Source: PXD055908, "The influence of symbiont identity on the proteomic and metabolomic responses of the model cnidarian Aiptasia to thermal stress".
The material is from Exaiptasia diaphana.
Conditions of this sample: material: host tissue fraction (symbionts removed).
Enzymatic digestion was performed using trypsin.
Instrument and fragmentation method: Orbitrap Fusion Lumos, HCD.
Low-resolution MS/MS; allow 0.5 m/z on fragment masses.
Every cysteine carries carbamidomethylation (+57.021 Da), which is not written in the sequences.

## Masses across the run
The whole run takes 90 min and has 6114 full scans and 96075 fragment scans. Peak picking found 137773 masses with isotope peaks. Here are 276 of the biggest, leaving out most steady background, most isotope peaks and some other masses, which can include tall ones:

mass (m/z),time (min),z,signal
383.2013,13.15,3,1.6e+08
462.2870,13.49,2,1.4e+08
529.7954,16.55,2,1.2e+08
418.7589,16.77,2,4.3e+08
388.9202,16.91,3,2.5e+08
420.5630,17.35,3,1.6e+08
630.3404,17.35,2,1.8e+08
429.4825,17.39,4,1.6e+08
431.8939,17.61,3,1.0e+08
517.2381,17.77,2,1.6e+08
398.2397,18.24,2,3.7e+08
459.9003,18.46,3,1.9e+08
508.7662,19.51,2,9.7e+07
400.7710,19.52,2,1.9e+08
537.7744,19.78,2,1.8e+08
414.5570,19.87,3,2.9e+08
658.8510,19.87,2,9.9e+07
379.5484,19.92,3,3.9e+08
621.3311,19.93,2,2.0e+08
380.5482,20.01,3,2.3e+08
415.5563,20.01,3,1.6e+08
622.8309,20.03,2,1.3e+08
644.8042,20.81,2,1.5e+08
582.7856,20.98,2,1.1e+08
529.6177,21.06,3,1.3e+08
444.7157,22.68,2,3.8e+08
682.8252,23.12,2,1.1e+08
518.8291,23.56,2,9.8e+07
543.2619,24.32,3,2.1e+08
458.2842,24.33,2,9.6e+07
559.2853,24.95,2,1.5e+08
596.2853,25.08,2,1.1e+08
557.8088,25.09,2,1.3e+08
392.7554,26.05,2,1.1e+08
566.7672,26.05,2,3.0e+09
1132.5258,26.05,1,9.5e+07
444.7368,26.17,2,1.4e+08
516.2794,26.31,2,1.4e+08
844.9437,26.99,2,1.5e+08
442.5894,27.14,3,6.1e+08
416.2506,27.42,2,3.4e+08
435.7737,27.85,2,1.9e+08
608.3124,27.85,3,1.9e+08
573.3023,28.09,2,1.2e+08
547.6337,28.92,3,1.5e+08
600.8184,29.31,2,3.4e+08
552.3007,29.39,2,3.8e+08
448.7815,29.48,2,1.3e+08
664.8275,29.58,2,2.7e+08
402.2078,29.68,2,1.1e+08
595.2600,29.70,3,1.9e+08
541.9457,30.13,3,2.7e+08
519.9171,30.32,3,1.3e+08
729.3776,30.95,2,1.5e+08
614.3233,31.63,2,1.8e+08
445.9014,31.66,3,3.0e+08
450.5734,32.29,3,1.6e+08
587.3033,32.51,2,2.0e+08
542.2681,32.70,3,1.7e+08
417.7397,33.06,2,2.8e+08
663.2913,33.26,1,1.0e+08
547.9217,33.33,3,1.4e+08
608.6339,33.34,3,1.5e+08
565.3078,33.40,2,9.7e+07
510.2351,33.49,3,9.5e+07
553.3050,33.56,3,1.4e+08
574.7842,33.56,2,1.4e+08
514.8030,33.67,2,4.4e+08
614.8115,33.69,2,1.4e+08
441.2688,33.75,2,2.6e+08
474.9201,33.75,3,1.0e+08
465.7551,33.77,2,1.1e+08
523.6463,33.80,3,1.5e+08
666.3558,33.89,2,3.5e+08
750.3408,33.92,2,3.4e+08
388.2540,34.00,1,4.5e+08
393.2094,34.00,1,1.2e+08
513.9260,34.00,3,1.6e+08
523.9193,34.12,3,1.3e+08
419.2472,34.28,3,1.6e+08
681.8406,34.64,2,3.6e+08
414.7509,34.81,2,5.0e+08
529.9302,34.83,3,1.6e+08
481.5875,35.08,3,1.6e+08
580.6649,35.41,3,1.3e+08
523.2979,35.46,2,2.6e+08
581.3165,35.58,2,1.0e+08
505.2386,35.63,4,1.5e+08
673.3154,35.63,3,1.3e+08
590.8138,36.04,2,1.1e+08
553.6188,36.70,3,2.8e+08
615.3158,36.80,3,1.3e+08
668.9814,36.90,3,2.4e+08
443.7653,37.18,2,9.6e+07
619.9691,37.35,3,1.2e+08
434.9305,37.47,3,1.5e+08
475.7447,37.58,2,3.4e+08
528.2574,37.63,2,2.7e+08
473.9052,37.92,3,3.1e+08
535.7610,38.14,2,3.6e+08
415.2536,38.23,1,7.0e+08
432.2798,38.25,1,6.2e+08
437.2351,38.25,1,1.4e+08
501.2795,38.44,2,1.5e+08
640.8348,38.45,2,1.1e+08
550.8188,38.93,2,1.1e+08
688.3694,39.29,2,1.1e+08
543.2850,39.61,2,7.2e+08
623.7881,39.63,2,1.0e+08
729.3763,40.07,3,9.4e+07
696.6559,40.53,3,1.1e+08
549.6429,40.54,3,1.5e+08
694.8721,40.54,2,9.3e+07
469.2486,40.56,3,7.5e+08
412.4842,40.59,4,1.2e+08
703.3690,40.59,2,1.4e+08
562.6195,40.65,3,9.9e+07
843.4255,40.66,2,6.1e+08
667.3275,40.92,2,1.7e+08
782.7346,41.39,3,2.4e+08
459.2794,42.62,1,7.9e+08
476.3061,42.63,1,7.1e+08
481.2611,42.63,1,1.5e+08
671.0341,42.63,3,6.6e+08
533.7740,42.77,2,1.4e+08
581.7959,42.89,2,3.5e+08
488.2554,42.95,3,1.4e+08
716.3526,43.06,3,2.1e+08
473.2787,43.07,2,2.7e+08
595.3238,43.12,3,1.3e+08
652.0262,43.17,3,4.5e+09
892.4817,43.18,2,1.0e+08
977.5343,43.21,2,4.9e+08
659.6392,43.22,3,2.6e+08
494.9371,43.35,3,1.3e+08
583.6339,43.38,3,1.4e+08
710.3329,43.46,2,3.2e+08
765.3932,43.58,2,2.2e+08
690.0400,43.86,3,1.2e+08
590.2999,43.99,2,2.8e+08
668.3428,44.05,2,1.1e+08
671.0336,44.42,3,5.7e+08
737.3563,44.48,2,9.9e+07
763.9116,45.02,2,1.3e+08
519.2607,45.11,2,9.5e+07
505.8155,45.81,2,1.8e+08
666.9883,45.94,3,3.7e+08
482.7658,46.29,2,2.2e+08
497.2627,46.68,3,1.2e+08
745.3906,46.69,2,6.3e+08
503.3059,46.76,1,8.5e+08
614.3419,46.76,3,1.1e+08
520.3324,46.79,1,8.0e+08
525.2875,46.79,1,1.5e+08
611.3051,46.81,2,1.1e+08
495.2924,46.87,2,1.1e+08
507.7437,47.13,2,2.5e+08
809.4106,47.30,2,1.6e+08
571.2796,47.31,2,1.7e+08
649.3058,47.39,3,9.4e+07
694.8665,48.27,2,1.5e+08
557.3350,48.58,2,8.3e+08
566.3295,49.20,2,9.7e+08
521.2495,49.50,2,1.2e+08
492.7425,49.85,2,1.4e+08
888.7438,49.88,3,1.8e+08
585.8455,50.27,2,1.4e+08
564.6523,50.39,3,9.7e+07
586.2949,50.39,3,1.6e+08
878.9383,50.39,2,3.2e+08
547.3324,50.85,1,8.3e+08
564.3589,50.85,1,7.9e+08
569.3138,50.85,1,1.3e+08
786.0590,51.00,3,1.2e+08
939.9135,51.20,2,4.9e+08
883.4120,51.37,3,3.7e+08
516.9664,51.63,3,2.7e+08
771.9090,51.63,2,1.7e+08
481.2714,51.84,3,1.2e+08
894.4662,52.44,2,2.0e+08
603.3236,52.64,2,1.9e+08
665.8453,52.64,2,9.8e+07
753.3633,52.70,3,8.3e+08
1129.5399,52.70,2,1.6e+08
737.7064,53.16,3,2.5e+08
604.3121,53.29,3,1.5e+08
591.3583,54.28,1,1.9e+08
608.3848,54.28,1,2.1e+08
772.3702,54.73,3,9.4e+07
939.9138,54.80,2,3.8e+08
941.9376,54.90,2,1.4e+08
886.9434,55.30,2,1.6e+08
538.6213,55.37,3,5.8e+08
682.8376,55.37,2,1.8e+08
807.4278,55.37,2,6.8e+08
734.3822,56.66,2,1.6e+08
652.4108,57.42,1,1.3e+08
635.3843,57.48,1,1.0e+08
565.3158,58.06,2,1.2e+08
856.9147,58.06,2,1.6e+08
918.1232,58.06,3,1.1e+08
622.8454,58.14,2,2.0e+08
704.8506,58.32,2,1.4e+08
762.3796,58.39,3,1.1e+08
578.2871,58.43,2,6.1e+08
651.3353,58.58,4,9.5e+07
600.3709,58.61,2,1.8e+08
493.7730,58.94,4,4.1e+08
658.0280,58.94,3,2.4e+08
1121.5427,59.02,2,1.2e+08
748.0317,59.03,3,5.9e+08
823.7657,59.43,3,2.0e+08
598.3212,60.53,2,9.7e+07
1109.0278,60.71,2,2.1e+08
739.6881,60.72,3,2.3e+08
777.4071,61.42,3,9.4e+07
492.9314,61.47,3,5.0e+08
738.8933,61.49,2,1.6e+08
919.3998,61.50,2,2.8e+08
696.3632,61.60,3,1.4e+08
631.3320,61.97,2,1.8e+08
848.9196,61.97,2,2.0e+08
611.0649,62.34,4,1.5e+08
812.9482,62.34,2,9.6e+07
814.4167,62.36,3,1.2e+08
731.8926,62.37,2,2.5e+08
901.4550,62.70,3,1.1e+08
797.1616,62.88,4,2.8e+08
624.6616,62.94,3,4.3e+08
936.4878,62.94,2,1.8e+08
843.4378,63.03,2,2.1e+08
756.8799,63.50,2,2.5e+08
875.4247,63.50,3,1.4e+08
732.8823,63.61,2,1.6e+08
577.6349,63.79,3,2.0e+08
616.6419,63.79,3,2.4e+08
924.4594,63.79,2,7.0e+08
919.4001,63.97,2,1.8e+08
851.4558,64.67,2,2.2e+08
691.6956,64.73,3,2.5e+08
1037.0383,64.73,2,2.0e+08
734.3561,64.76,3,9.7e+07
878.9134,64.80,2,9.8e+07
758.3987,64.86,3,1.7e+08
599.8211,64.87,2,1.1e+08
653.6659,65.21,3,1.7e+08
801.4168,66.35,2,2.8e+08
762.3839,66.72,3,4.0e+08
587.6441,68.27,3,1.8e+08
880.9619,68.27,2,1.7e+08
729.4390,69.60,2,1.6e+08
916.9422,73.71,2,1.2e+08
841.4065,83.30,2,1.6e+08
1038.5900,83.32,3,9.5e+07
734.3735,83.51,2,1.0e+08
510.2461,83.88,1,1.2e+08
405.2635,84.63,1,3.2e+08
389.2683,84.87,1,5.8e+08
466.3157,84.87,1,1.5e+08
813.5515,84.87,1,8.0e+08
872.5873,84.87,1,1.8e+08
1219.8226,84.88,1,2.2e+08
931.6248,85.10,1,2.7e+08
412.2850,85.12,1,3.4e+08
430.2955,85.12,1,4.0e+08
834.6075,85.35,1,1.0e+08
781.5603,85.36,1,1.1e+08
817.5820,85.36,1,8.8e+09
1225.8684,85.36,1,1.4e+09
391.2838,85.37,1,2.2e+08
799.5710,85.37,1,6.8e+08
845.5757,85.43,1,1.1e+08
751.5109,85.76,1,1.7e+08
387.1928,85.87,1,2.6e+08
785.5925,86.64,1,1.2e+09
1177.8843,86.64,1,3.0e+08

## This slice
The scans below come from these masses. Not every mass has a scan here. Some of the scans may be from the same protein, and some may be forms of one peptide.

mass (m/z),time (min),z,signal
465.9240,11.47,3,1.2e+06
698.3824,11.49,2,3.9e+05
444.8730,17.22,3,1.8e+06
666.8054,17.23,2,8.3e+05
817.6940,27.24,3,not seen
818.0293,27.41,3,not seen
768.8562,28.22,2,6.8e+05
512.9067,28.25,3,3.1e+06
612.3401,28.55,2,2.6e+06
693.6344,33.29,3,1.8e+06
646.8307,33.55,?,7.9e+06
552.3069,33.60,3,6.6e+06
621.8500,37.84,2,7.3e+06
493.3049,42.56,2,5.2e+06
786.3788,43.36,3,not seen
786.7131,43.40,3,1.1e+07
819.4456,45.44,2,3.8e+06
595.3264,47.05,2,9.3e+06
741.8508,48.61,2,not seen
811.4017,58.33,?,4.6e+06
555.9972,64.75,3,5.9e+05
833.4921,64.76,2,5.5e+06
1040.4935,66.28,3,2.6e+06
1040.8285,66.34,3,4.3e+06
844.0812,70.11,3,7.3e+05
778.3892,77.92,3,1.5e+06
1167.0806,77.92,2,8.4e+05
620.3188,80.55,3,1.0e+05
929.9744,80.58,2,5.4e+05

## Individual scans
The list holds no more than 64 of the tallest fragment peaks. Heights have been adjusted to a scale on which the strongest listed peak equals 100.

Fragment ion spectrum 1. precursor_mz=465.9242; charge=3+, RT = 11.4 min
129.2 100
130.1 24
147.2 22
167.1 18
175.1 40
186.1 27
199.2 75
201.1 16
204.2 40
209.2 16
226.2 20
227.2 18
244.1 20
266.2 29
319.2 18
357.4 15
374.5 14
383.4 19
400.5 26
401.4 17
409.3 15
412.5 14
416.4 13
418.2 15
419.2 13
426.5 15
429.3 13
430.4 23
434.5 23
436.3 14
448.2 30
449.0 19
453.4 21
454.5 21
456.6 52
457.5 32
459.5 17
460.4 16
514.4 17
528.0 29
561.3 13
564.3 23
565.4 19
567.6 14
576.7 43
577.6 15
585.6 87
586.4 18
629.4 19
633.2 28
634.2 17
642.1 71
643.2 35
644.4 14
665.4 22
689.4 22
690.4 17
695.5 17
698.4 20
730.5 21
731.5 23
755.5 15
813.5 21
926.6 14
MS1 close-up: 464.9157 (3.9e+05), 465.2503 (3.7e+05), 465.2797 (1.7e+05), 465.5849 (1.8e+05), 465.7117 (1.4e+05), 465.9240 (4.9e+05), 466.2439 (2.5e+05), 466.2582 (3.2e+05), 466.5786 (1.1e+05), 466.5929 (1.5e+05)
What each peak is:
y1+ +K	147.2
y2+ +G	204.2
y3+ +D	319.2
y5+ +NK	561.3
y7+ +DH	813.5
y8+ +I	926.6
y9++ +K	528.0
y10++ +D	585.6
y11++ +I	642.1
b7++	418.2
y1-H2O+	129.2
y2-H2O+	186.1
b2-H2O+	209.2
a2+	199.2
b6+ or y6+	698.4
Best candidate: LIDKIDHNKDGK, 99%

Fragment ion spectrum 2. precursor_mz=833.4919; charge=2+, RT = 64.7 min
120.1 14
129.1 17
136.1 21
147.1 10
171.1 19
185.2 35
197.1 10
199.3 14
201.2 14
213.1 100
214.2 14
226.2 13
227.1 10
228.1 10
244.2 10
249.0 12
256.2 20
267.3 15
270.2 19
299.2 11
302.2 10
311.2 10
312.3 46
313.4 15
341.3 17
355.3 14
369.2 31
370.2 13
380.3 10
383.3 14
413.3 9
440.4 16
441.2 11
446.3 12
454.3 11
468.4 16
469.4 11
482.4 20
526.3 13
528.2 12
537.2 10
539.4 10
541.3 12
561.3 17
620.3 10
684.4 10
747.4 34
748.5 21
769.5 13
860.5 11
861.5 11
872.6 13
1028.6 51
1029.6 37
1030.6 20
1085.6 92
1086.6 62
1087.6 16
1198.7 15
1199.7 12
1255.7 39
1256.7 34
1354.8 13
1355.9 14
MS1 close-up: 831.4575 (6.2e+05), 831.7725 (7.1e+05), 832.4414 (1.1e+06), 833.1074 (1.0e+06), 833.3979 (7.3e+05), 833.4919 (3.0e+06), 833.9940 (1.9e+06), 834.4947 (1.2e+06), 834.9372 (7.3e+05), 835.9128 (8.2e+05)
What each peak is:
y1+ +K	147.1
y4+ +ELG	446.3
y5+ +D	561.3
y7+ +SV	747.4
y8+ +I	860.5
y10+ +PA	1028.6
y11+ +G	1085.6
y12+ +I	1198.7
y13+ +G	1255.7
y14+ +V	1354.8
b2+ +VL	213.1
b3+ +V	312.3
b5+ +VG	468.4
y1-H2O+	129.1
y3-H2O+	299.2
a2+	185.2
a4+	383.3
a5+	440.4
y7+ 13C	748.5
y10+ 13C	1029.6
y11+ 13C	1086.6
y12+ 13C	1199.7
y13+ 13C	1256.7
Best candidate: VLVVGIGPAISVDELGK, 99%

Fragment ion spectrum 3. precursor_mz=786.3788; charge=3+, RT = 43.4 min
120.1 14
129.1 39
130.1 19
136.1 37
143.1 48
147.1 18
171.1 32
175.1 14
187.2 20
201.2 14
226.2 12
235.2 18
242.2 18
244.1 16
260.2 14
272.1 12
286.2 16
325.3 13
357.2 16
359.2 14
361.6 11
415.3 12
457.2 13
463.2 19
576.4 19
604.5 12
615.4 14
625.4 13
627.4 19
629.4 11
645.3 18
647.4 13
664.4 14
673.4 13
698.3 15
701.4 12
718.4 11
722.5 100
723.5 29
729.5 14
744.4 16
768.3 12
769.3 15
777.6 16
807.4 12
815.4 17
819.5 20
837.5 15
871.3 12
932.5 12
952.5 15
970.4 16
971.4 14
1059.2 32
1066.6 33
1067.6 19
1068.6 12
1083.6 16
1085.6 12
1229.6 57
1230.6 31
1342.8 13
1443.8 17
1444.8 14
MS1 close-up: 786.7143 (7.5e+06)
What each peak is:
y1+ +K	147.1
y2+ +I	260.2
y3+ +V	359.2
y5+ +HE	625.4
y6+ +P	722.5
y7+ +D	837.5
y8+ +D	952.5
y9+ +N	1066.6
y10+ +Y	1229.6
y10++	615.4
y11+ +I	1342.8
y12+ +T	1443.8
y14++ +AV	807.4
b2+ +VA	171.1
b3+ +D	286.2
b7+	673.4
b8+ +A	744.4
b9+ +A	815.4
y1-H2O+	129.1
y2-H2O+	242.2
y7-H2O+	819.5
a2+	143.1
a7+	645.3
immonium Y	136.1
y6+ 13C	723.5
y9+ 13C	1067.6
y10+ 13C	1230.6
y12+ 13C	1444.8
Best candidate: VADDGSQAAVTIYNDDPHEVIK, 99%

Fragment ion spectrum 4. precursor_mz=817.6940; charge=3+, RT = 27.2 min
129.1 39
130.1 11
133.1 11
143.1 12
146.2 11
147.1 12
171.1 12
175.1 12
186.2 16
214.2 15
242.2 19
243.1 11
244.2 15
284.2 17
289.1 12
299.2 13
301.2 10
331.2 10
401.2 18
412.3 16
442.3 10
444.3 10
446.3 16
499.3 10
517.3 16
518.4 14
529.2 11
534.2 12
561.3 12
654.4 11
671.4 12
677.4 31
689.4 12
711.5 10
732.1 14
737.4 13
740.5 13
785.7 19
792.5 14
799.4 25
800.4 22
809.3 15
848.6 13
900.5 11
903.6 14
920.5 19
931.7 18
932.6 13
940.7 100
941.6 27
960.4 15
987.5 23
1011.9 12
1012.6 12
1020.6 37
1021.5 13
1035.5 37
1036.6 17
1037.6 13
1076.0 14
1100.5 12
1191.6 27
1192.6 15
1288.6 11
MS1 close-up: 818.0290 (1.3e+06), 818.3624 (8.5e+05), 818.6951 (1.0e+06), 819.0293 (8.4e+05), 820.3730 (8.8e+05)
What each peak is:
y1+ +K	147.1
y4+ +GNK	446.3
y5+ +A	517.3
y6+ +C	677.4
y7+ +D	792.5
y8+ +Q	920.5
y9+ +D	1035.5
y11+ +GV	1191.6
y13++ +QC	740.5
y15++ +TD	848.6
y17++ +PS	940.7
y18++ +C	1020.6
b2+ +LG	171.1
b3+ +I	284.2
b4+ +Q	412.3
b10+	1100.5
y1-H2O+	129.1
y5-H2O+	499.3
a2+	143.1
y9+ 13C	1036.6
y11+ 13C	1192.6
Best candidate: LGIQCPSTDQCGVDQDCAGNKK, 99%

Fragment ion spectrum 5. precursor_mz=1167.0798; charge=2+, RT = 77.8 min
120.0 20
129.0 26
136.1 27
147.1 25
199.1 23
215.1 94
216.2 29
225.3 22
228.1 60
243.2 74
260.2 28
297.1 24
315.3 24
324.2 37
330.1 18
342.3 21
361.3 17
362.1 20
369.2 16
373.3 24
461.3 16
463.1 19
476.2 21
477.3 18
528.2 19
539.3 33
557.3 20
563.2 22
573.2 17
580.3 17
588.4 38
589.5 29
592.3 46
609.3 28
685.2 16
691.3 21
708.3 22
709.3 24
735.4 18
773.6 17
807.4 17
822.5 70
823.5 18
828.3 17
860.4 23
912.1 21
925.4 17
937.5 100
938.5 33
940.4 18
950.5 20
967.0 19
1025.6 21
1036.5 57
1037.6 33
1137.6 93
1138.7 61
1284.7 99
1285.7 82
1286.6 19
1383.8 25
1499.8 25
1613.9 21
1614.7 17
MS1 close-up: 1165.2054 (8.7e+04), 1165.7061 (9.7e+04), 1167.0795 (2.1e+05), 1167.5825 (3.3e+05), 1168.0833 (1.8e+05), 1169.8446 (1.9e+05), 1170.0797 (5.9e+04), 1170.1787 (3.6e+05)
What each peak is:
y1+ +K	147.1
y2+ +I	260.2
y3+ +L	373.3
y5+ +SQ	588.4
y6+ +F	735.4
y7+ +S	822.5
y8+ +D	937.5
y9+ +V	1036.5
y10+ +T	1137.6
y11+ +F	1284.7
y12+ +V	1383.8
y14+ +DD	1613.9
b2+ +EI	243.2
b3+ +V	342.3
b5+ +QS	557.3
b8+ +YDD	950.5
y1-H2O+	129.0
b2-H2O+	225.3
b3-H2O+	324.2
b5-H2O+	539.3
a2+	215.1
a7+ or y14++	807.4
immonium F	120.0
immonium Y	136.1
y7+ 13C	823.5
y8+ 13C	938.5
y9+ 13C	1037.6
y10+ 13C	1138.7
y11+ 13C	1285.7
y14+ 13C	1614.7
Best candidate: EIVQSYDDVFTVDSFSQLIK, 99%

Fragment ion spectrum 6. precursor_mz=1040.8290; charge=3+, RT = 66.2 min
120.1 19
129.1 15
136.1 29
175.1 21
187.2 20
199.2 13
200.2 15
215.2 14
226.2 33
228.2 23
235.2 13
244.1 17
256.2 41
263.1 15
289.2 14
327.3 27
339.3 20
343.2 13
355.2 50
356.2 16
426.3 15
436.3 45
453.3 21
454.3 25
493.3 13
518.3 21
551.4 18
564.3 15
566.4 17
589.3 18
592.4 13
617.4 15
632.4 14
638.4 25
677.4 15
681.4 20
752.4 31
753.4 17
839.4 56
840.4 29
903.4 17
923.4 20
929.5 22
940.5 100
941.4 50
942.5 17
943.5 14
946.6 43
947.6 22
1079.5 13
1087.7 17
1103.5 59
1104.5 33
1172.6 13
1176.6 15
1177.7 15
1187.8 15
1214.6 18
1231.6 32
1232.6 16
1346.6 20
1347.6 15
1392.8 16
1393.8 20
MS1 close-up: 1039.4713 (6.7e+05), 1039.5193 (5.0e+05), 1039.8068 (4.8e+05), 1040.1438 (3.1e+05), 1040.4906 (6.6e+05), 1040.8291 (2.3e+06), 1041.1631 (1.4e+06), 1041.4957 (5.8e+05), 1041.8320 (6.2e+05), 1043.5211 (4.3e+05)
What each peak is:
y1+ +R	175.1
y2+ +N	289.2
y3+ +F	436.3
y4+ +D	551.4
y5+ +S	638.4
y6+ +N	752.4
y7+ +S	839.4
y8+ +T	940.5
y9+ +Y	1103.5
y10+ +Q	1231.6
y11+ +D	1346.6
y18++	1087.7
b3+ +VGV	256.2
b4+ +V	355.2
b5+ +V	454.3
b6+ +Y	617.4
b9+ +SNQ	946.6
y8-NH3+	923.4
y10-NH3+	1214.6
b9-NH3+	929.5
a2+	129.1
a3+	228.2
a4+	327.3
a5+	426.3
immonium F	120.1
immonium Y	136.1
b4+ 13C	356.2
y6+ 13C	753.4
y7+ 13C	840.4
y8+ 13C	941.4
b9+ 13C	947.6
y9+ 13C	1104.5
y10+ 13C	1232.6
y11+ 13C	1347.6
Best candidate: VGVVVYSNQPQINIDFDQYTSNSDFNR picked at isotope +1, 98%

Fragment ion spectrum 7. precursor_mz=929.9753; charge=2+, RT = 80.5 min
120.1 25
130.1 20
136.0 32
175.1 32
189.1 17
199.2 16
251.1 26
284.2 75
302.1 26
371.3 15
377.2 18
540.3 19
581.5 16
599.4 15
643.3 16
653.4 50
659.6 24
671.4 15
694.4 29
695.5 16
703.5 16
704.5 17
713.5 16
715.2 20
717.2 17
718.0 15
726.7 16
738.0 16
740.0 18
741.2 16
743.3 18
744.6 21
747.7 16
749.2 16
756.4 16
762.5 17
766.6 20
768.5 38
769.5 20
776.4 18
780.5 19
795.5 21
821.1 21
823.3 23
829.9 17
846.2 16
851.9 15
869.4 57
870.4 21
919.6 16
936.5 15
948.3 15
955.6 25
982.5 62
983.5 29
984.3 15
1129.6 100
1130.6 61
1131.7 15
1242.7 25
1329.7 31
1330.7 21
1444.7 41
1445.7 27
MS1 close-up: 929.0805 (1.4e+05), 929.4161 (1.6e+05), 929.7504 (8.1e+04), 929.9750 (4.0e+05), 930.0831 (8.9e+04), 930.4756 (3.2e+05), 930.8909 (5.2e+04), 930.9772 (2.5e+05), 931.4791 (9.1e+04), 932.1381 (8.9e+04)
What each peak is:
y1+ +R	175.1
y3+ +SD	377.2
y4+ +Y	540.3
y5+ +L	653.4
y6+ +D	768.5
y7+ +T	869.4
y8+ +L	982.5
y9+ +F	1129.6
y10+ +L	1242.7
y11+ +S	1329.7
y12+ +D	1444.7
b2+ +ST	189.1
b3+ +L	302.1
b3-H2O+	284.2
b6-H2O+	599.4
immonium F	120.1
immonium Y	136.0
y6+ 13C	769.5
y7+ 13C	870.4
y8+ 13C	983.5
y9+ 13C	1130.6
y11+ 13C	1330.7
y12+ 13C	1445.7
Best candidate: STLIDSLFLTDLYSDR, 99%

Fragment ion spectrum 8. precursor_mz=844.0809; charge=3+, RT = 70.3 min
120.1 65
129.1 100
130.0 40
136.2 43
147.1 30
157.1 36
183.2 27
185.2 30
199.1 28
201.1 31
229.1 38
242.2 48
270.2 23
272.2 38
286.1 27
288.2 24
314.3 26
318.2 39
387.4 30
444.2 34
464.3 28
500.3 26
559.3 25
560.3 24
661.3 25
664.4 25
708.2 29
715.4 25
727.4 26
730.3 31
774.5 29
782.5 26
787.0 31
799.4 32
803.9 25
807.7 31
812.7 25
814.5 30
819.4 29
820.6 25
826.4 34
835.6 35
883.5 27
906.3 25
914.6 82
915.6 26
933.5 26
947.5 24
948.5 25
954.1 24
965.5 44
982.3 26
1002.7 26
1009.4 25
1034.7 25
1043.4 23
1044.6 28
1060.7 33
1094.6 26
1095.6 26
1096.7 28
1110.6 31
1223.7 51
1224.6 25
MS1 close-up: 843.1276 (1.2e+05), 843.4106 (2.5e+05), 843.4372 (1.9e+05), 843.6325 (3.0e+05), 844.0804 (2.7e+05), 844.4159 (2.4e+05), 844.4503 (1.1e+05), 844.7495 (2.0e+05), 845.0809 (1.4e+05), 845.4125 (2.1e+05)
What each peak is:
y1+ +K	147.1
y5+	664.4
y8+ +DDD	1009.4
y9+ +T	1110.6
y10+ +I	1223.7
y14++	807.7
y16++ +VD	914.6
y18++ +FI	1044.6
b2+ +GV	157.1
b3+ +D	272.2
b18++	933.5
y4-NH3+	500.3
a2+ or y1-H2O+	129.1
immonium F	120.1
y10+ 13C	1224.6
Best candidate: GVDLGFIVDSSESITDDDFIKEK picked at isotope +1, 90%

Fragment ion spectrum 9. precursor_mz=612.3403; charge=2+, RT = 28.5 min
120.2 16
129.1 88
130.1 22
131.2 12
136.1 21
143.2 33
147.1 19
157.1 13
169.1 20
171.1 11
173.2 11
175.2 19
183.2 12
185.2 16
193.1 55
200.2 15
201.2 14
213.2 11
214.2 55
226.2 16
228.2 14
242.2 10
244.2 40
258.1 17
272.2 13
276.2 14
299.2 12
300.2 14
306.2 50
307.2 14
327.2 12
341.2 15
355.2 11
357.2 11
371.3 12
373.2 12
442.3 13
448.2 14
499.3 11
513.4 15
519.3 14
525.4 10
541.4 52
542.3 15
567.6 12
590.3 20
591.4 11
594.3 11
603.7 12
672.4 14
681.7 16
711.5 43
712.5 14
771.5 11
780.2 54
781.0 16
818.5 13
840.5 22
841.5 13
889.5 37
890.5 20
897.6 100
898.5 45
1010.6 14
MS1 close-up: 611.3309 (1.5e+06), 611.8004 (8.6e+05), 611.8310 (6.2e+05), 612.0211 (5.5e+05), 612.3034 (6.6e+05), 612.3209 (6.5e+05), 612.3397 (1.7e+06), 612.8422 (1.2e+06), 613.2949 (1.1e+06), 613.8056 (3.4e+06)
What each peak is:
y1+ +R	175.2
y2+ +P	272.2
y3+ +T	373.2
y5+ +PA	541.4
y7+ +VA	711.5
y8+ +E	840.5
y9+ +G	897.6
y10+ +L	1010.6
b2+ +AA	143.2
b3+ +A	214.2
b4+ +L	327.2
b6+ +GE	513.4
a4+	299.2
precursor-H2O++	603.7
y5+ 13C	542.3
y7+ 13C	712.5
y8+ 13C	841.5
y9+ 13C	898.5
Best candidate: AAALGEVAPATPR, 99%

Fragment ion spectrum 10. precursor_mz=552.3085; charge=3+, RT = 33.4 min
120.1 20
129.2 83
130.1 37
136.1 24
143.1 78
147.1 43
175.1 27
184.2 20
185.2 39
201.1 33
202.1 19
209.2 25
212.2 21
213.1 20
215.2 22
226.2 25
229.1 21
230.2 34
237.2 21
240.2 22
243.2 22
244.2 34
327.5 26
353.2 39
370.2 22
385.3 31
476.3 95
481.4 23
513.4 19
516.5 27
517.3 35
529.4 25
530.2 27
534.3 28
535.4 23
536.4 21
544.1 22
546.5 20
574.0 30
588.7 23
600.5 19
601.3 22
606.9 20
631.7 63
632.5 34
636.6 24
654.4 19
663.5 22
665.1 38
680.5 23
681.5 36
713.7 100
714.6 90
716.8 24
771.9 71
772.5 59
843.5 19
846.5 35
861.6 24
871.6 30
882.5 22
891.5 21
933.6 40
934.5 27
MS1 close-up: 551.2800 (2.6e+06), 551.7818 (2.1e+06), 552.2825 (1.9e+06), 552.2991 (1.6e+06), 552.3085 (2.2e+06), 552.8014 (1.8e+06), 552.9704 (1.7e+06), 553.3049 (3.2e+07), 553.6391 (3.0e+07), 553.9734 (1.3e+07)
What each peak is:
y1+ +R	175.1
y3+ +PL	385.3
y4+ +K	513.4
y11++	601.3
y12++ +A	636.6
y13++ +G	665.1
y14++ +P	713.7
y14+++	476.3
b2+ +QT	230.2
b2-H2O+	212.2
b7-NH3+	654.4
y8+ or b9+	871.6
precursor-H2O+++	546.5
Best candidate: QTPGAESLSTAVKPLR, 99%

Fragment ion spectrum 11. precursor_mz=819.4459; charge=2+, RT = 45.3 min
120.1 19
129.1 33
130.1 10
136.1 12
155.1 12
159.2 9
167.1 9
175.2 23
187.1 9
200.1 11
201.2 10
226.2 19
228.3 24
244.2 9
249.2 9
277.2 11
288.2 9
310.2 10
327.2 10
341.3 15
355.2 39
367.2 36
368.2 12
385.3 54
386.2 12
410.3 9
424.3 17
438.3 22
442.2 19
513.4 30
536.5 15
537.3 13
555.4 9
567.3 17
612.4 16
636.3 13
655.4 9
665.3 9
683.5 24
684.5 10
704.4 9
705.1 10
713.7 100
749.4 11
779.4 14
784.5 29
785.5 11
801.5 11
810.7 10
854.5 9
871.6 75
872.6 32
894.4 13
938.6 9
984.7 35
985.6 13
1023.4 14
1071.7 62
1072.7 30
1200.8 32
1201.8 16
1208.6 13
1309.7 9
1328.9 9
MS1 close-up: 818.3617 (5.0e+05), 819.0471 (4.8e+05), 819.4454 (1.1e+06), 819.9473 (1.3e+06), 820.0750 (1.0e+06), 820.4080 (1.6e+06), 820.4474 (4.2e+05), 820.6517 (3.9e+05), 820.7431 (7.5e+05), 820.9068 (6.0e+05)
Compared with scan 10, the neutral mass is about 17.03 Da lighter. The peaks in common include that scan's y1+, y3+, y4+ and y14++.
What each peak is:
y1+ +R	175.2
y2+ +L	288.2
y3+ +P	385.3
y4+ +K	513.4
y5+ +V	612.4
y6+ +A	683.5
y7+ +T	784.5
y8+ +S	871.6
y9+ +L	984.7
y10+ +S	1071.7
y10++	536.5
y11+ +E	1200.8
y13+ +GA	1328.9
y14++ +P	713.7
b3+ +[Gln->pyro-Glu]-QTP	310.2
b4+ +G	367.2
b5+ +A	438.3
b6+ +E	567.3
b7-H2O+	636.3
b8-H2O+	749.4
a5+	410.3
b9+ or y8-NH3+	854.5
precursor-H2O++	810.7
b4+ 13C	368.2
y3+ 13C	386.2
y6+ 13C	684.5
y7+ 13C	785.5
y8+ 13C	872.6
y9+ 13C	985.6
y10+ 13C	1072.7
y11+ 13C	1201.8
Best candidate: [Gln->pyro-Glu]-QTPGAESLSTAVKPLR, 99%

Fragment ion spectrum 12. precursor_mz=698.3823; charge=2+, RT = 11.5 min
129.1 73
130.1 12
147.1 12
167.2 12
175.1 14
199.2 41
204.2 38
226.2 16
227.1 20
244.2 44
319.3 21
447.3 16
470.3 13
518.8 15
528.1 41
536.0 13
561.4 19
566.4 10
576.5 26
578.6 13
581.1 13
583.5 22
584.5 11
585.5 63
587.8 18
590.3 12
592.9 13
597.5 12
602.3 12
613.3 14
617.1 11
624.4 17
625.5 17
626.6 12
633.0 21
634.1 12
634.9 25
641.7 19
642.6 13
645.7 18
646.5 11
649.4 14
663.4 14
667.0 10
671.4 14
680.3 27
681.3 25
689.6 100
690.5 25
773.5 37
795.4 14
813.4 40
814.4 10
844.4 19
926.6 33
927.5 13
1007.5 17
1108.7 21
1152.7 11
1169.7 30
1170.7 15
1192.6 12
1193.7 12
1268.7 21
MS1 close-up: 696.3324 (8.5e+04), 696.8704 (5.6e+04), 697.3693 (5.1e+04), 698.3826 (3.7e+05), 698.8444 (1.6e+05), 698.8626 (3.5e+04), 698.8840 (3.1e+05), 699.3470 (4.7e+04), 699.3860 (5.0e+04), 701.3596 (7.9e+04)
The same neutral mass as scan 1, in a different charge state and at about the same time. Shared peaks include that scan's y1+, y2+, y3+, y5+, y7+, y8+, y9++ and y10++.
What each peak is:
y1+ +K	147.1
y2+ +G	204.2
y3+ +D	319.3
y4+ +K	447.3
y5+ +N	561.4
y7+ +DH	813.4
y8+ +I	926.6
y9++ +K	528.1
y10+ +D	1169.7
y10++	585.5
b2+ +LI	227.1
b4+ +DK	470.3
b5+ +I	583.5
b10+	1192.6
y1-H2O+	129.1
y7-H2O+	795.4
b5-NH3+	566.4
a2+	199.2
precursor-H2O++	689.6
y7+ 13C	814.4
y8+ 13C	927.5
y10+ 13C	1170.7
Best candidate: LIDKIDHNKDGK, 99%

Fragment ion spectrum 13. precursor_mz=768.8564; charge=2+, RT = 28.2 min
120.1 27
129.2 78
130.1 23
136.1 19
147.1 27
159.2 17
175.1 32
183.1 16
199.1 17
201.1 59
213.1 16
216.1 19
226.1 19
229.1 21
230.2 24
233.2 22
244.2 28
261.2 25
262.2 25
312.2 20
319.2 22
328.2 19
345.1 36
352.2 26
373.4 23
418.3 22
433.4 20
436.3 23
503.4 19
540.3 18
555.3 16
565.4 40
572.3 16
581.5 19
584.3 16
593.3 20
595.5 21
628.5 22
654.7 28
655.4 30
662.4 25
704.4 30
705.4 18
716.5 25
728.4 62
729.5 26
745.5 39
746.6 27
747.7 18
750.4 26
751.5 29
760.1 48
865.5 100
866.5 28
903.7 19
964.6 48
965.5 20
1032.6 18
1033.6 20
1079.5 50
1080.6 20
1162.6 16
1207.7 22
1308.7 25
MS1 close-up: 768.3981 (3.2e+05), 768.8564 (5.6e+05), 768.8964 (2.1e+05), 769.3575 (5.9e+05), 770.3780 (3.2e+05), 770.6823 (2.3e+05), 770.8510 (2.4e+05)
What each peak is:
y1+ +R	175.1
y3+ +NF	436.3
y4+ +E	565.4
y5+ +Y	728.4
y6+ +H	865.5
y6++	433.4
y7+ +V	964.6
y8+ +D	1079.5
y8++	540.3
y9+ +Q	1207.7
y10+ +T	1308.7
y11++ +V	704.4
b2+ +EV	229.1
y3-H2O+	418.3
b3-H2O+	312.2
b5-H2O+	555.3
b6-NH3+	655.4
a2+	201.1
precursor-H2O++	760.1
immonium F	120.1
immonium Y	136.1
y5+ 13C	729.5
y6+ 13C	866.5
y7+ 13C	965.5
y8+ 13C	1080.6
Best candidate: EVTQDVHYENFR, 99%

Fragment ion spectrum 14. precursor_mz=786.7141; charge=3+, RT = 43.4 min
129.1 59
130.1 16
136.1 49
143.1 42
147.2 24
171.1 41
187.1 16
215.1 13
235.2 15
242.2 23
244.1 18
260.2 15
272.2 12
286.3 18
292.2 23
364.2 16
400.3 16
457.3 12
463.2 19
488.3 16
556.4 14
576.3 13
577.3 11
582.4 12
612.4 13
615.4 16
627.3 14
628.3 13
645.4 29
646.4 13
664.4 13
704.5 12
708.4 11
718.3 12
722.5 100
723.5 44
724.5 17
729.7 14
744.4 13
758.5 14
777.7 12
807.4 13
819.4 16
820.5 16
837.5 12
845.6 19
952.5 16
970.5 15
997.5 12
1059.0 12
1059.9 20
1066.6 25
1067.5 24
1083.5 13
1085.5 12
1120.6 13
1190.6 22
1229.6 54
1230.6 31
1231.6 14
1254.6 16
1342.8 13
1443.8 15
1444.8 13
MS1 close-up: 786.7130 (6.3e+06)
What each peak is:
y1+ +K	147.2
y2+ +I	260.2
y4+ +EV	488.3
y6+ +PH	722.5
y7+ +D	837.5
y8+ +D	952.5
y9+ +N	1066.6
y10+ +Y	1229.6
y10++	615.4
y11+ +I	1342.8
y12+ +T	1443.8
y14++ +AV	807.4
b2+ +VA	171.1
b3+ +D	286.3
b8+	744.4
y1-H2O+	129.1
y2-H2O+	242.2
y6-H2O+	704.5
y21-H2O++	1120.6
b11-H2O+	997.5
a2+	143.1
a7+	645.4
immonium Y	136.1
y6+ 13C	723.5
y10+ 13C	1230.6
y12+ 13C	1444.8
Best candidate: VADDGSQAAVTIYNDDPHEVIK picked at isotope +1, 99%

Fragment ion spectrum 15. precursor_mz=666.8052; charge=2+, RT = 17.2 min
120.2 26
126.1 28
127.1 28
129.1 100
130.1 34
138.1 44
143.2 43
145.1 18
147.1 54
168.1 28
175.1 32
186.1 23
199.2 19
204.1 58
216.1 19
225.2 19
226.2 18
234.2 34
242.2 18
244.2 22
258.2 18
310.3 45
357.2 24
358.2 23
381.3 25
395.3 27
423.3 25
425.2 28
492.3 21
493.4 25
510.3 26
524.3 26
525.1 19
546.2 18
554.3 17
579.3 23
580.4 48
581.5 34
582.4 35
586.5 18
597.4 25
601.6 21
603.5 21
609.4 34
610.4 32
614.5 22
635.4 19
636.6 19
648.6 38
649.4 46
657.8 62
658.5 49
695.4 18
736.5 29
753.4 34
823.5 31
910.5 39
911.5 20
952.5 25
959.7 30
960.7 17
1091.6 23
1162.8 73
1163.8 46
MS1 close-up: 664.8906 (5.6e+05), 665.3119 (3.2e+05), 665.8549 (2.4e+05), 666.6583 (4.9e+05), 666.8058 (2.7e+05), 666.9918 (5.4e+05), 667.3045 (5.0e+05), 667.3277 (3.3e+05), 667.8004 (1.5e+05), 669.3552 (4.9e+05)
What each peak is:
y1+ +K	147.1
y2+ +S	234.2
y3+ +F	381.3
y6+ +PEE	736.5
y7+ +S	823.5
y8+ +S	910.5
y9++ +H	524.3
y10+ +D	1162.8
b4+	423.3
b6+ +SS	597.4
b9+ +PEE	952.5
y1-H2O+	129.1
y2-H2O+	216.1
y4-NH3+	493.4
b6-H2O+	579.3
a2+	143.2
a3+	258.2
a4+	395.3
b5-H2O+ or y4-H2O+	492.3
y4+ or b5+	510.3
precursor-H2O++	657.8
immonium F	120.2
y8+ 13C	911.5
y10+ 13C	1163.8
Best candidate: LGDHSSPEEFSK, 99%

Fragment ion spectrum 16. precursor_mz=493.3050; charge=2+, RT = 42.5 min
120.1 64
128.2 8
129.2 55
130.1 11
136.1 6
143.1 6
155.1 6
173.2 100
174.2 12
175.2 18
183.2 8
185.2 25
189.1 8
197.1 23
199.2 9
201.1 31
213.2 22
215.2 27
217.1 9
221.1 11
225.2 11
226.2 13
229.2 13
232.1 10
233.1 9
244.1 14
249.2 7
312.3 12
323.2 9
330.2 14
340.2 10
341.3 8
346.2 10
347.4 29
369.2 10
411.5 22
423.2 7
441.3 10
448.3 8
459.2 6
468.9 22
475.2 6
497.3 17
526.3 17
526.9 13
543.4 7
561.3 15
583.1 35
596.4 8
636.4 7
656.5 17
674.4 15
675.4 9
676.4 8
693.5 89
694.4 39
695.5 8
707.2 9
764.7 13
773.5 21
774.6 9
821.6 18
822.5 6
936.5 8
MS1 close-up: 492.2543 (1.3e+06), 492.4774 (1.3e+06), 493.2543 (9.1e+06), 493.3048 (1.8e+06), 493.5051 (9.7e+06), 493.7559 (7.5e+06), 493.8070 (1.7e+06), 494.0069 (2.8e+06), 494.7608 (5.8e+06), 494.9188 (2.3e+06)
What each peak is:
y1+ +R	175.2
y2+ +G	232.1
y4+ +TD	448.3
y5+ +L	561.3
y6+ +L	674.4
y7+ +V	773.5
b2+ +VL	213.2
b3+ +V	312.3
y2-NH3+	215.2
y5-H2O+	543.4
a2+	185.2
y7+ 13C	774.6
Best candidate: VLVLLTDGR, 99%

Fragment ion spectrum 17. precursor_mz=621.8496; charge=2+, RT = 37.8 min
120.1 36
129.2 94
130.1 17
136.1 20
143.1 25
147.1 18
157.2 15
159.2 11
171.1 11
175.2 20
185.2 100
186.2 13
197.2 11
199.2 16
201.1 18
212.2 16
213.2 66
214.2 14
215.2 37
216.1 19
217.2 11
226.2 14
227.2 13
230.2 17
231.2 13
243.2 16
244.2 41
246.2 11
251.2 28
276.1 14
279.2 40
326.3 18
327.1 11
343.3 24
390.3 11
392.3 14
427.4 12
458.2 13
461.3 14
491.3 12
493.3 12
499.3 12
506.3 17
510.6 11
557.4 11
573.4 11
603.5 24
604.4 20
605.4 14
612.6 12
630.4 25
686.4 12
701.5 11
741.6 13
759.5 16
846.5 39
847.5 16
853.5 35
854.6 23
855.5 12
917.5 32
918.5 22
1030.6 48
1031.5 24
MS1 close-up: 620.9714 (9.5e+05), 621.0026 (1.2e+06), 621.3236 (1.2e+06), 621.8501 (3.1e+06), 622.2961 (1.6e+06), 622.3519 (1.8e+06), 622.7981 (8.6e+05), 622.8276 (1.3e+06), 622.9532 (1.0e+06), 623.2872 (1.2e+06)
What each peak is:
y1+ +K	147.1
y2+ +P	244.2
y3+ +V	343.3
y4+ +D	458.2
y5+ +D	573.4
y7+ +SV	759.5
y8+ +S	846.5
y9+ +A	917.5
y10+ +L	1030.6
b2+ +VI	213.2
b3+ +L	326.3
y1-H2O+	129.2
y2-H2O+	226.2
a2+	185.2
y8+ 13C	847.5
y9+ 13C	918.5
y10+ 13C	1031.5
Best candidate: VILASSVDDVPK, 99%

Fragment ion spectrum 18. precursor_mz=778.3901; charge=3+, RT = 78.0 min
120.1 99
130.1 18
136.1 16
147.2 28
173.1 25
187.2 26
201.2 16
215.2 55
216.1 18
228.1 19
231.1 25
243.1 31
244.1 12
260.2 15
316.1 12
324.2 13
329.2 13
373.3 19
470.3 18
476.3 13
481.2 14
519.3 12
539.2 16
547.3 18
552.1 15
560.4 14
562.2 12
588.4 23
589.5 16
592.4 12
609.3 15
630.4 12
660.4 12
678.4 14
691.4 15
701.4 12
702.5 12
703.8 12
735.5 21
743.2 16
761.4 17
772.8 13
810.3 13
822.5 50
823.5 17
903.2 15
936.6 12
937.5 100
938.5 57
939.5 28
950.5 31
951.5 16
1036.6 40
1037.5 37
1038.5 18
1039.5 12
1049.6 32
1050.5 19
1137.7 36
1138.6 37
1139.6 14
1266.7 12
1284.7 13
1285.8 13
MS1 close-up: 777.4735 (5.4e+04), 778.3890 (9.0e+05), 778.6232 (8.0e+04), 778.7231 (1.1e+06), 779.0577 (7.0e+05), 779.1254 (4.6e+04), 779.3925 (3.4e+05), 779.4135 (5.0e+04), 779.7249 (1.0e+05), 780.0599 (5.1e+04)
The same neutral mass as scan 5, in a different charge state and at about the same time. Recurring here: that scan's y3+, y5+, y6+, y7+, y8+, y9+, y10+ and y11+.
What each peak is:
y1+ +K	147.2
y2+ +I	260.2
y3+ +L	373.3
y3++	187.2
y5+ +SQ	588.4
y6+ +F	735.5
y7+ +S	822.5
y8+ +D	937.5
y9+ +V	1036.6
y10+ +T	1137.7
y11+ +F	1284.7
b2+ +EI	243.1
b4+ +VQ	470.3
b8+	950.5
b9+ +V	1049.6
y10-H2O++	560.4
y11-H2O+	1266.7
b3-H2O+	324.2
a2+	215.2
immonium F	120.1
immonium Y	136.1
y7+ 13C	823.5
y8+ 13C	938.5
b8+ 13C	951.5
b9+ 13C	1050.5
Best candidate: EIVQSYDDVFTVDSFSQLIK, 99%

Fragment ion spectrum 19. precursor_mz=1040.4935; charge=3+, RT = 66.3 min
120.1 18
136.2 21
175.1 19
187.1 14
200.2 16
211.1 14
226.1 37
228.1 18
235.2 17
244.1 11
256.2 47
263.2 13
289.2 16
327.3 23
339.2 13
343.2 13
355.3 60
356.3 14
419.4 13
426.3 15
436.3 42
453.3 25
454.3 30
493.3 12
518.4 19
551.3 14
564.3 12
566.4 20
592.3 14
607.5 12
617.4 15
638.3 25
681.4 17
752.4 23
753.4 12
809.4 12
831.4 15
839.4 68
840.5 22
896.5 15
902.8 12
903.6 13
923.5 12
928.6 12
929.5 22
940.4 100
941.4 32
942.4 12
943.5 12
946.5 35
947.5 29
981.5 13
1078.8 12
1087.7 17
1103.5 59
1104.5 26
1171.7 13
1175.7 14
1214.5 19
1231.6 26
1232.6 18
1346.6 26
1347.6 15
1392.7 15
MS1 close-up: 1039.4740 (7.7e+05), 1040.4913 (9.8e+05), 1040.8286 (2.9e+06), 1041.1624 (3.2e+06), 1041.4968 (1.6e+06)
What each peak is:
y1+ +R	175.1
y2+ +N	289.2
y3+ +F	436.3
y4+ +D	551.3
y5+ +S	638.3
y6+ +N	752.4
y7+ +S	839.4
y8+ +T	940.4
y9+ +Y	1103.5
y10+ +Q	1231.6
y11+ +D	1346.6
y18++	1087.7
b3+ +VGV	256.2
b4+ +V	355.3
b5+ +V	454.3
b6+ +Y	617.4
b9+ +SNQ	946.5
b11+ +PQ	1171.7
y10-NH3+	1214.5
b9-H2O+	928.6
b9-NH3+	929.5
b21-H2O++	1175.7
a4+	327.3
a5+	426.3
immonium F	120.1
immonium Y	136.2
b4+ 13C	356.3
y6+ 13C	753.4
y7+ 13C	840.5
y8+ 13C	941.4
y9+ 13C	1104.5
y10+ 13C	1232.6
y11+ 13C	1347.6
Best candidate: VGVVVYSNQPQINIDFDQYTSNSDFNR, 99%

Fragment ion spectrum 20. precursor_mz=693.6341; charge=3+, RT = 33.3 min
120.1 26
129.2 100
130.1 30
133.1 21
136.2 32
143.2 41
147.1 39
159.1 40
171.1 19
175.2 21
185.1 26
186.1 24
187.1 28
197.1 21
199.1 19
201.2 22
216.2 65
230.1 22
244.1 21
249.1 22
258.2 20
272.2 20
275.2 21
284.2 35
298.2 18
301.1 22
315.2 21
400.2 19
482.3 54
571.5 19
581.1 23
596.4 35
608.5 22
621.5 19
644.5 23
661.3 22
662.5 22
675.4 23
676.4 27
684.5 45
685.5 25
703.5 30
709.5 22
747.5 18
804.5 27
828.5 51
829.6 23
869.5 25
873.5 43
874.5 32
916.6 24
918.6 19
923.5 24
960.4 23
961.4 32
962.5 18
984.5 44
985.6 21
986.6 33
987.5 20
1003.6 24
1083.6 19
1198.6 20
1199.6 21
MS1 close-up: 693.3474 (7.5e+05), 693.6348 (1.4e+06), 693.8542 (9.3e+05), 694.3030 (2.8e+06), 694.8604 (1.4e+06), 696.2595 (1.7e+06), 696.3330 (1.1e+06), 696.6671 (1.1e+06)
What each peak is:
y1+ +K	147.1
y2+ +H	284.2
y4+ +PT	482.3
y5+ +N	596.4
y6+ +I	709.5
y7+ +C	869.5
y8+ +D	984.5
y9+ +V	1083.6
y10+ +D	1198.6
b2+ +TN	216.2
b3+ +V	315.2
y1-H2O+	129.2
y15-H2O++	923.5
b2-NH3+	199.1
b3-NH3+	298.2
immonium Y	136.2
y8+ 13C	985.6
Best candidate: TNVECNYDVDCINPTHK, 99%

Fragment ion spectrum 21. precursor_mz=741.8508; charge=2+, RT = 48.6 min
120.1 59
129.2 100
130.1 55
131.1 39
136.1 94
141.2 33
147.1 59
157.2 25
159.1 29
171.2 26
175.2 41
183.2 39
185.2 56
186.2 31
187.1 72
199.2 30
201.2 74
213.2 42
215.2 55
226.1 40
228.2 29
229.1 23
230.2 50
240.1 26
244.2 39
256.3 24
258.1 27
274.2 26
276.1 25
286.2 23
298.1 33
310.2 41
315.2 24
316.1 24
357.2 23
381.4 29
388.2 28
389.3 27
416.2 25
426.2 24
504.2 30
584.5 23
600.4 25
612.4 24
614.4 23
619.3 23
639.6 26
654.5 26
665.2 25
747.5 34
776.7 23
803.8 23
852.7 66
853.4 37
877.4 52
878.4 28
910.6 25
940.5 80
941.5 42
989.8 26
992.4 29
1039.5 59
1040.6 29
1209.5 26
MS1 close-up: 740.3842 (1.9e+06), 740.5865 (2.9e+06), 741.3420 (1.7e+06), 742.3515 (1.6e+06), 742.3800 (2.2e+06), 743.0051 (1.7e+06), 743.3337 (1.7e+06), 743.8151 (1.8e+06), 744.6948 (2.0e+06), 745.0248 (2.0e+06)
What each peak is:
y1+ +K	147.1
y2+ +E	276.1
y3+ +L	389.3
y4+ +D	504.2
y5+ +D	619.3
y7+ +SF	853.4
y8+ +S	940.5
y9+ +V	1039.5
y10++ +Q	584.5
b2+ +DV	215.2
y1-H2O+	129.2
y2-H2O+	258.1
b3-H2O+	298.1
b4-H2O+	426.2
b6-H2O+	612.4
a2+	187.1
a4+	416.2
immonium F	120.1
y8+ 13C	941.5
y9+ 13C	1040.6
Best candidate: DVTQVSSFDDLEK, 99%

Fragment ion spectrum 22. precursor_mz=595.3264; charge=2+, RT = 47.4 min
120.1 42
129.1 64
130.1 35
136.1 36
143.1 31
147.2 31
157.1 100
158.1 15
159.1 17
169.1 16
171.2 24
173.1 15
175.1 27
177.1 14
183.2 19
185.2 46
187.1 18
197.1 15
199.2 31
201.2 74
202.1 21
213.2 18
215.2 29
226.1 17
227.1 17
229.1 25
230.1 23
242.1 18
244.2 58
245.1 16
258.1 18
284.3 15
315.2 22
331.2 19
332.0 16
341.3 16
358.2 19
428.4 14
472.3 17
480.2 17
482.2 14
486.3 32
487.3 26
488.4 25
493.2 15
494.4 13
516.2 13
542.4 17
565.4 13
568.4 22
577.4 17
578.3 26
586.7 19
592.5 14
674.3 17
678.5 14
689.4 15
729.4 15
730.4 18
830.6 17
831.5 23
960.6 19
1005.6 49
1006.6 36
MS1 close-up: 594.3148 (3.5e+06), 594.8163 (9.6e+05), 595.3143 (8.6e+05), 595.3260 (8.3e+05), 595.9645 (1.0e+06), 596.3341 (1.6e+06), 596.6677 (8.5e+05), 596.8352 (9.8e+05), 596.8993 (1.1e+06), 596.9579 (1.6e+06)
What each peak is:
y1+ +K	147.2
y3+ +AP	315.2
y4+ +I	428.4
y9+	1005.6
b2+ +AI	185.2
b5+ +SDE	516.2
y1-H2O+	129.1
y2-H2O+	226.1
a2+	157.1
y2+ or a3+	244.2
immonium F	120.1
y9+ 13C	1006.6
Best candidate: AISDEFVIAPK, 99%

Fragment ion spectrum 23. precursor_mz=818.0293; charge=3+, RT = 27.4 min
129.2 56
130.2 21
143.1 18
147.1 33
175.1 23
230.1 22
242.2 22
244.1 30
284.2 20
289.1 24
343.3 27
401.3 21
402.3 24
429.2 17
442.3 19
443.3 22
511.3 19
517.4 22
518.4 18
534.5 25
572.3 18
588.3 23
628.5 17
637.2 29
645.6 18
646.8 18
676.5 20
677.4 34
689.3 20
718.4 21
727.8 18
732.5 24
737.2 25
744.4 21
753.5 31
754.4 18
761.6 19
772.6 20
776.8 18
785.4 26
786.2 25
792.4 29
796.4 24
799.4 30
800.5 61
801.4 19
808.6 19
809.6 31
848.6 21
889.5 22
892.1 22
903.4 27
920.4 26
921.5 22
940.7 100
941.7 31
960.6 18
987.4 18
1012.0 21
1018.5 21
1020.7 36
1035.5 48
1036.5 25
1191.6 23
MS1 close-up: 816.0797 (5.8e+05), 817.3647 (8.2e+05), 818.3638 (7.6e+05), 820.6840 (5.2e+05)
What each peak is:
y1+ +K	147.1
y5+	517.4
y6+ +C	677.4
y7+ +D	792.4
y8+ +Q	920.4
y9+ +D	1035.5
y11+ +GV	1191.6
y12++ +C	676.5
y15++ +TDQ	848.6
y16++ +S	892.1
y17++ +P	940.7
y18++ +C	1020.7
b3+ +LGI	284.2
b5+ +QC	572.3
y1-H2O+	129.2
y8-NH3+	903.4
a2+	143.1
y4-NH3+ or b8++	429.2
y9+ 13C	1036.5
Best candidate: LGIQCPSTDQCGVDQDCAGNKK picked at isotope +1, 99%

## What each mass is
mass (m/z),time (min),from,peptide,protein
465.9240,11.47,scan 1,LIDKIDHNKDGK,Reticulocalbin-3 (A0A913X645)
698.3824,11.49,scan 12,LIDKIDHNKDGK,Reticulocalbin-3 (A0A913X645)
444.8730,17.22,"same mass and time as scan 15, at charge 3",LGDHSSPEEFSK,Collagen alpha-4(VI) chain-like (A0A913Y640)
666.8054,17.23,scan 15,LGDHSSPEEFSK,Collagen alpha-4(VI) chain-like (A0A913Y640)
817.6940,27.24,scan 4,LGIQCPSTDQCGVDQDCAGNKK,Collagen alpha-4(VI) chain-like (A0A913Y640)
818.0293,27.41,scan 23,LGIQCPSTDQCGVDQDCAGNKK picked at isotope +1,Collagen alpha-4(VI) chain-like (A0A913Y640)
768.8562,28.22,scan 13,EVTQDVHYENFR,Septin (A0A913XTX6)
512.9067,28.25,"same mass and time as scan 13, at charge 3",EVTQDVHYENFR,Septin (A0A913XTX6)
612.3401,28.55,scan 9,AAALGEVAPATPR,Septin (A0A913XTX6)
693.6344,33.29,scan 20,TNVECNYDVDCINPTHK,Collagen alpha-4(VI) chain-like (A0A913Y640)
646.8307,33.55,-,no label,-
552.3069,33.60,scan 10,QTPGAESLSTAVKPLR,Collagen alpha-4(VI) chain-like (A0A913Y640)
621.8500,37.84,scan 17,VILASSVDDVPK,3-hydroxyisobutyrate dehydrogenase (A0A913Y1M8)
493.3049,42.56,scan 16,VLVLLTDGR,Collagen alpha-4(VI) chain-like (A0A913Y640)
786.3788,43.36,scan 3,VADDGSQAAVTIYNDDPHEVIK,Collagen alpha-4(VI) chain-like (A0A913Y640)
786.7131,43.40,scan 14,VADDGSQAAVTIYNDDPHEVIK picked at isotope +1,Collagen alpha-4(VI) chain-like (A0A913Y640)
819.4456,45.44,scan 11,[Gln->pyro-Glu]-QTPGAESLSTAVKPLR,Collagen alpha-4(VI) chain-like (A0A913Y640)
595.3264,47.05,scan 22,AISDEFVIAPK,Collagen alpha-4(VI) chain-like (A0A913Y640)
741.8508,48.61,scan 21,DVTQVSSFDDLEK,Collagen alpha-4(VI) chain-like (A0A913Y640)
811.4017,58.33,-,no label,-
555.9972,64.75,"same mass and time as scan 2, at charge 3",VLVVGIGPAISVDELGK,Collagen alpha-4(VI) chain-like (A0A913Y640)
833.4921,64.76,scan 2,VLVVGIGPAISVDELGK,Collagen alpha-4(VI) chain-like (A0A913Y640)
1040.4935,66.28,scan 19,VGVVVYSNQPQINIDFDQYTSNSDFNR,Collagen alpha-4(VI) chain-like (A0A913Y640)
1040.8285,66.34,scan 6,VGVVVYSNQPQINIDFDQYTSNSDFNR picked at isotope +1,Collagen alpha-4(VI) chain-like (A0A913Y640)
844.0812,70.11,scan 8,GVDLGFIVDSSESITDDDFIKEK picked at isotope +1,Collagen alpha-4(VI) chain-like (A0A913Y640)
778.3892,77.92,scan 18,EIVQSYDDVFTVDSFSQLIK,Collagen alpha-4(VI) chain-like (A0A913Y640)
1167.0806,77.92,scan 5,EIVQSYDDVFTVDSFSQLIK,Collagen alpha-4(VI) chain-like (A0A913Y640)
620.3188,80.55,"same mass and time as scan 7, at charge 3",STLIDSLFLTDLYSDR,Septin (A0A913XTX6)
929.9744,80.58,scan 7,STLIDSLFLTDLYSDR,Septin (A0A913XTX6)

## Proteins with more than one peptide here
- Scans 2, 3, 4, 5, 6, 8, 10, 11, 14, 15, 16, 18, 19, 20, 21, 22 and 23: 12 peptides of Collagen alpha-4(VI) chain-like (A0A913Y640). These scans cover residues 906-927, 973-989, 1111-1144, 1179-1187, 1267-1289, 1294-1304, 1308-1334, 1379-1394, 1416-1435, 1625-1641 and 1844-1856 of its 1878 residues.
- Scans 7, 9 and 13: 3 peptides of Septin (A0A913XTX6). These scans cover residues 54-69 and 292-316 of its 364 residues.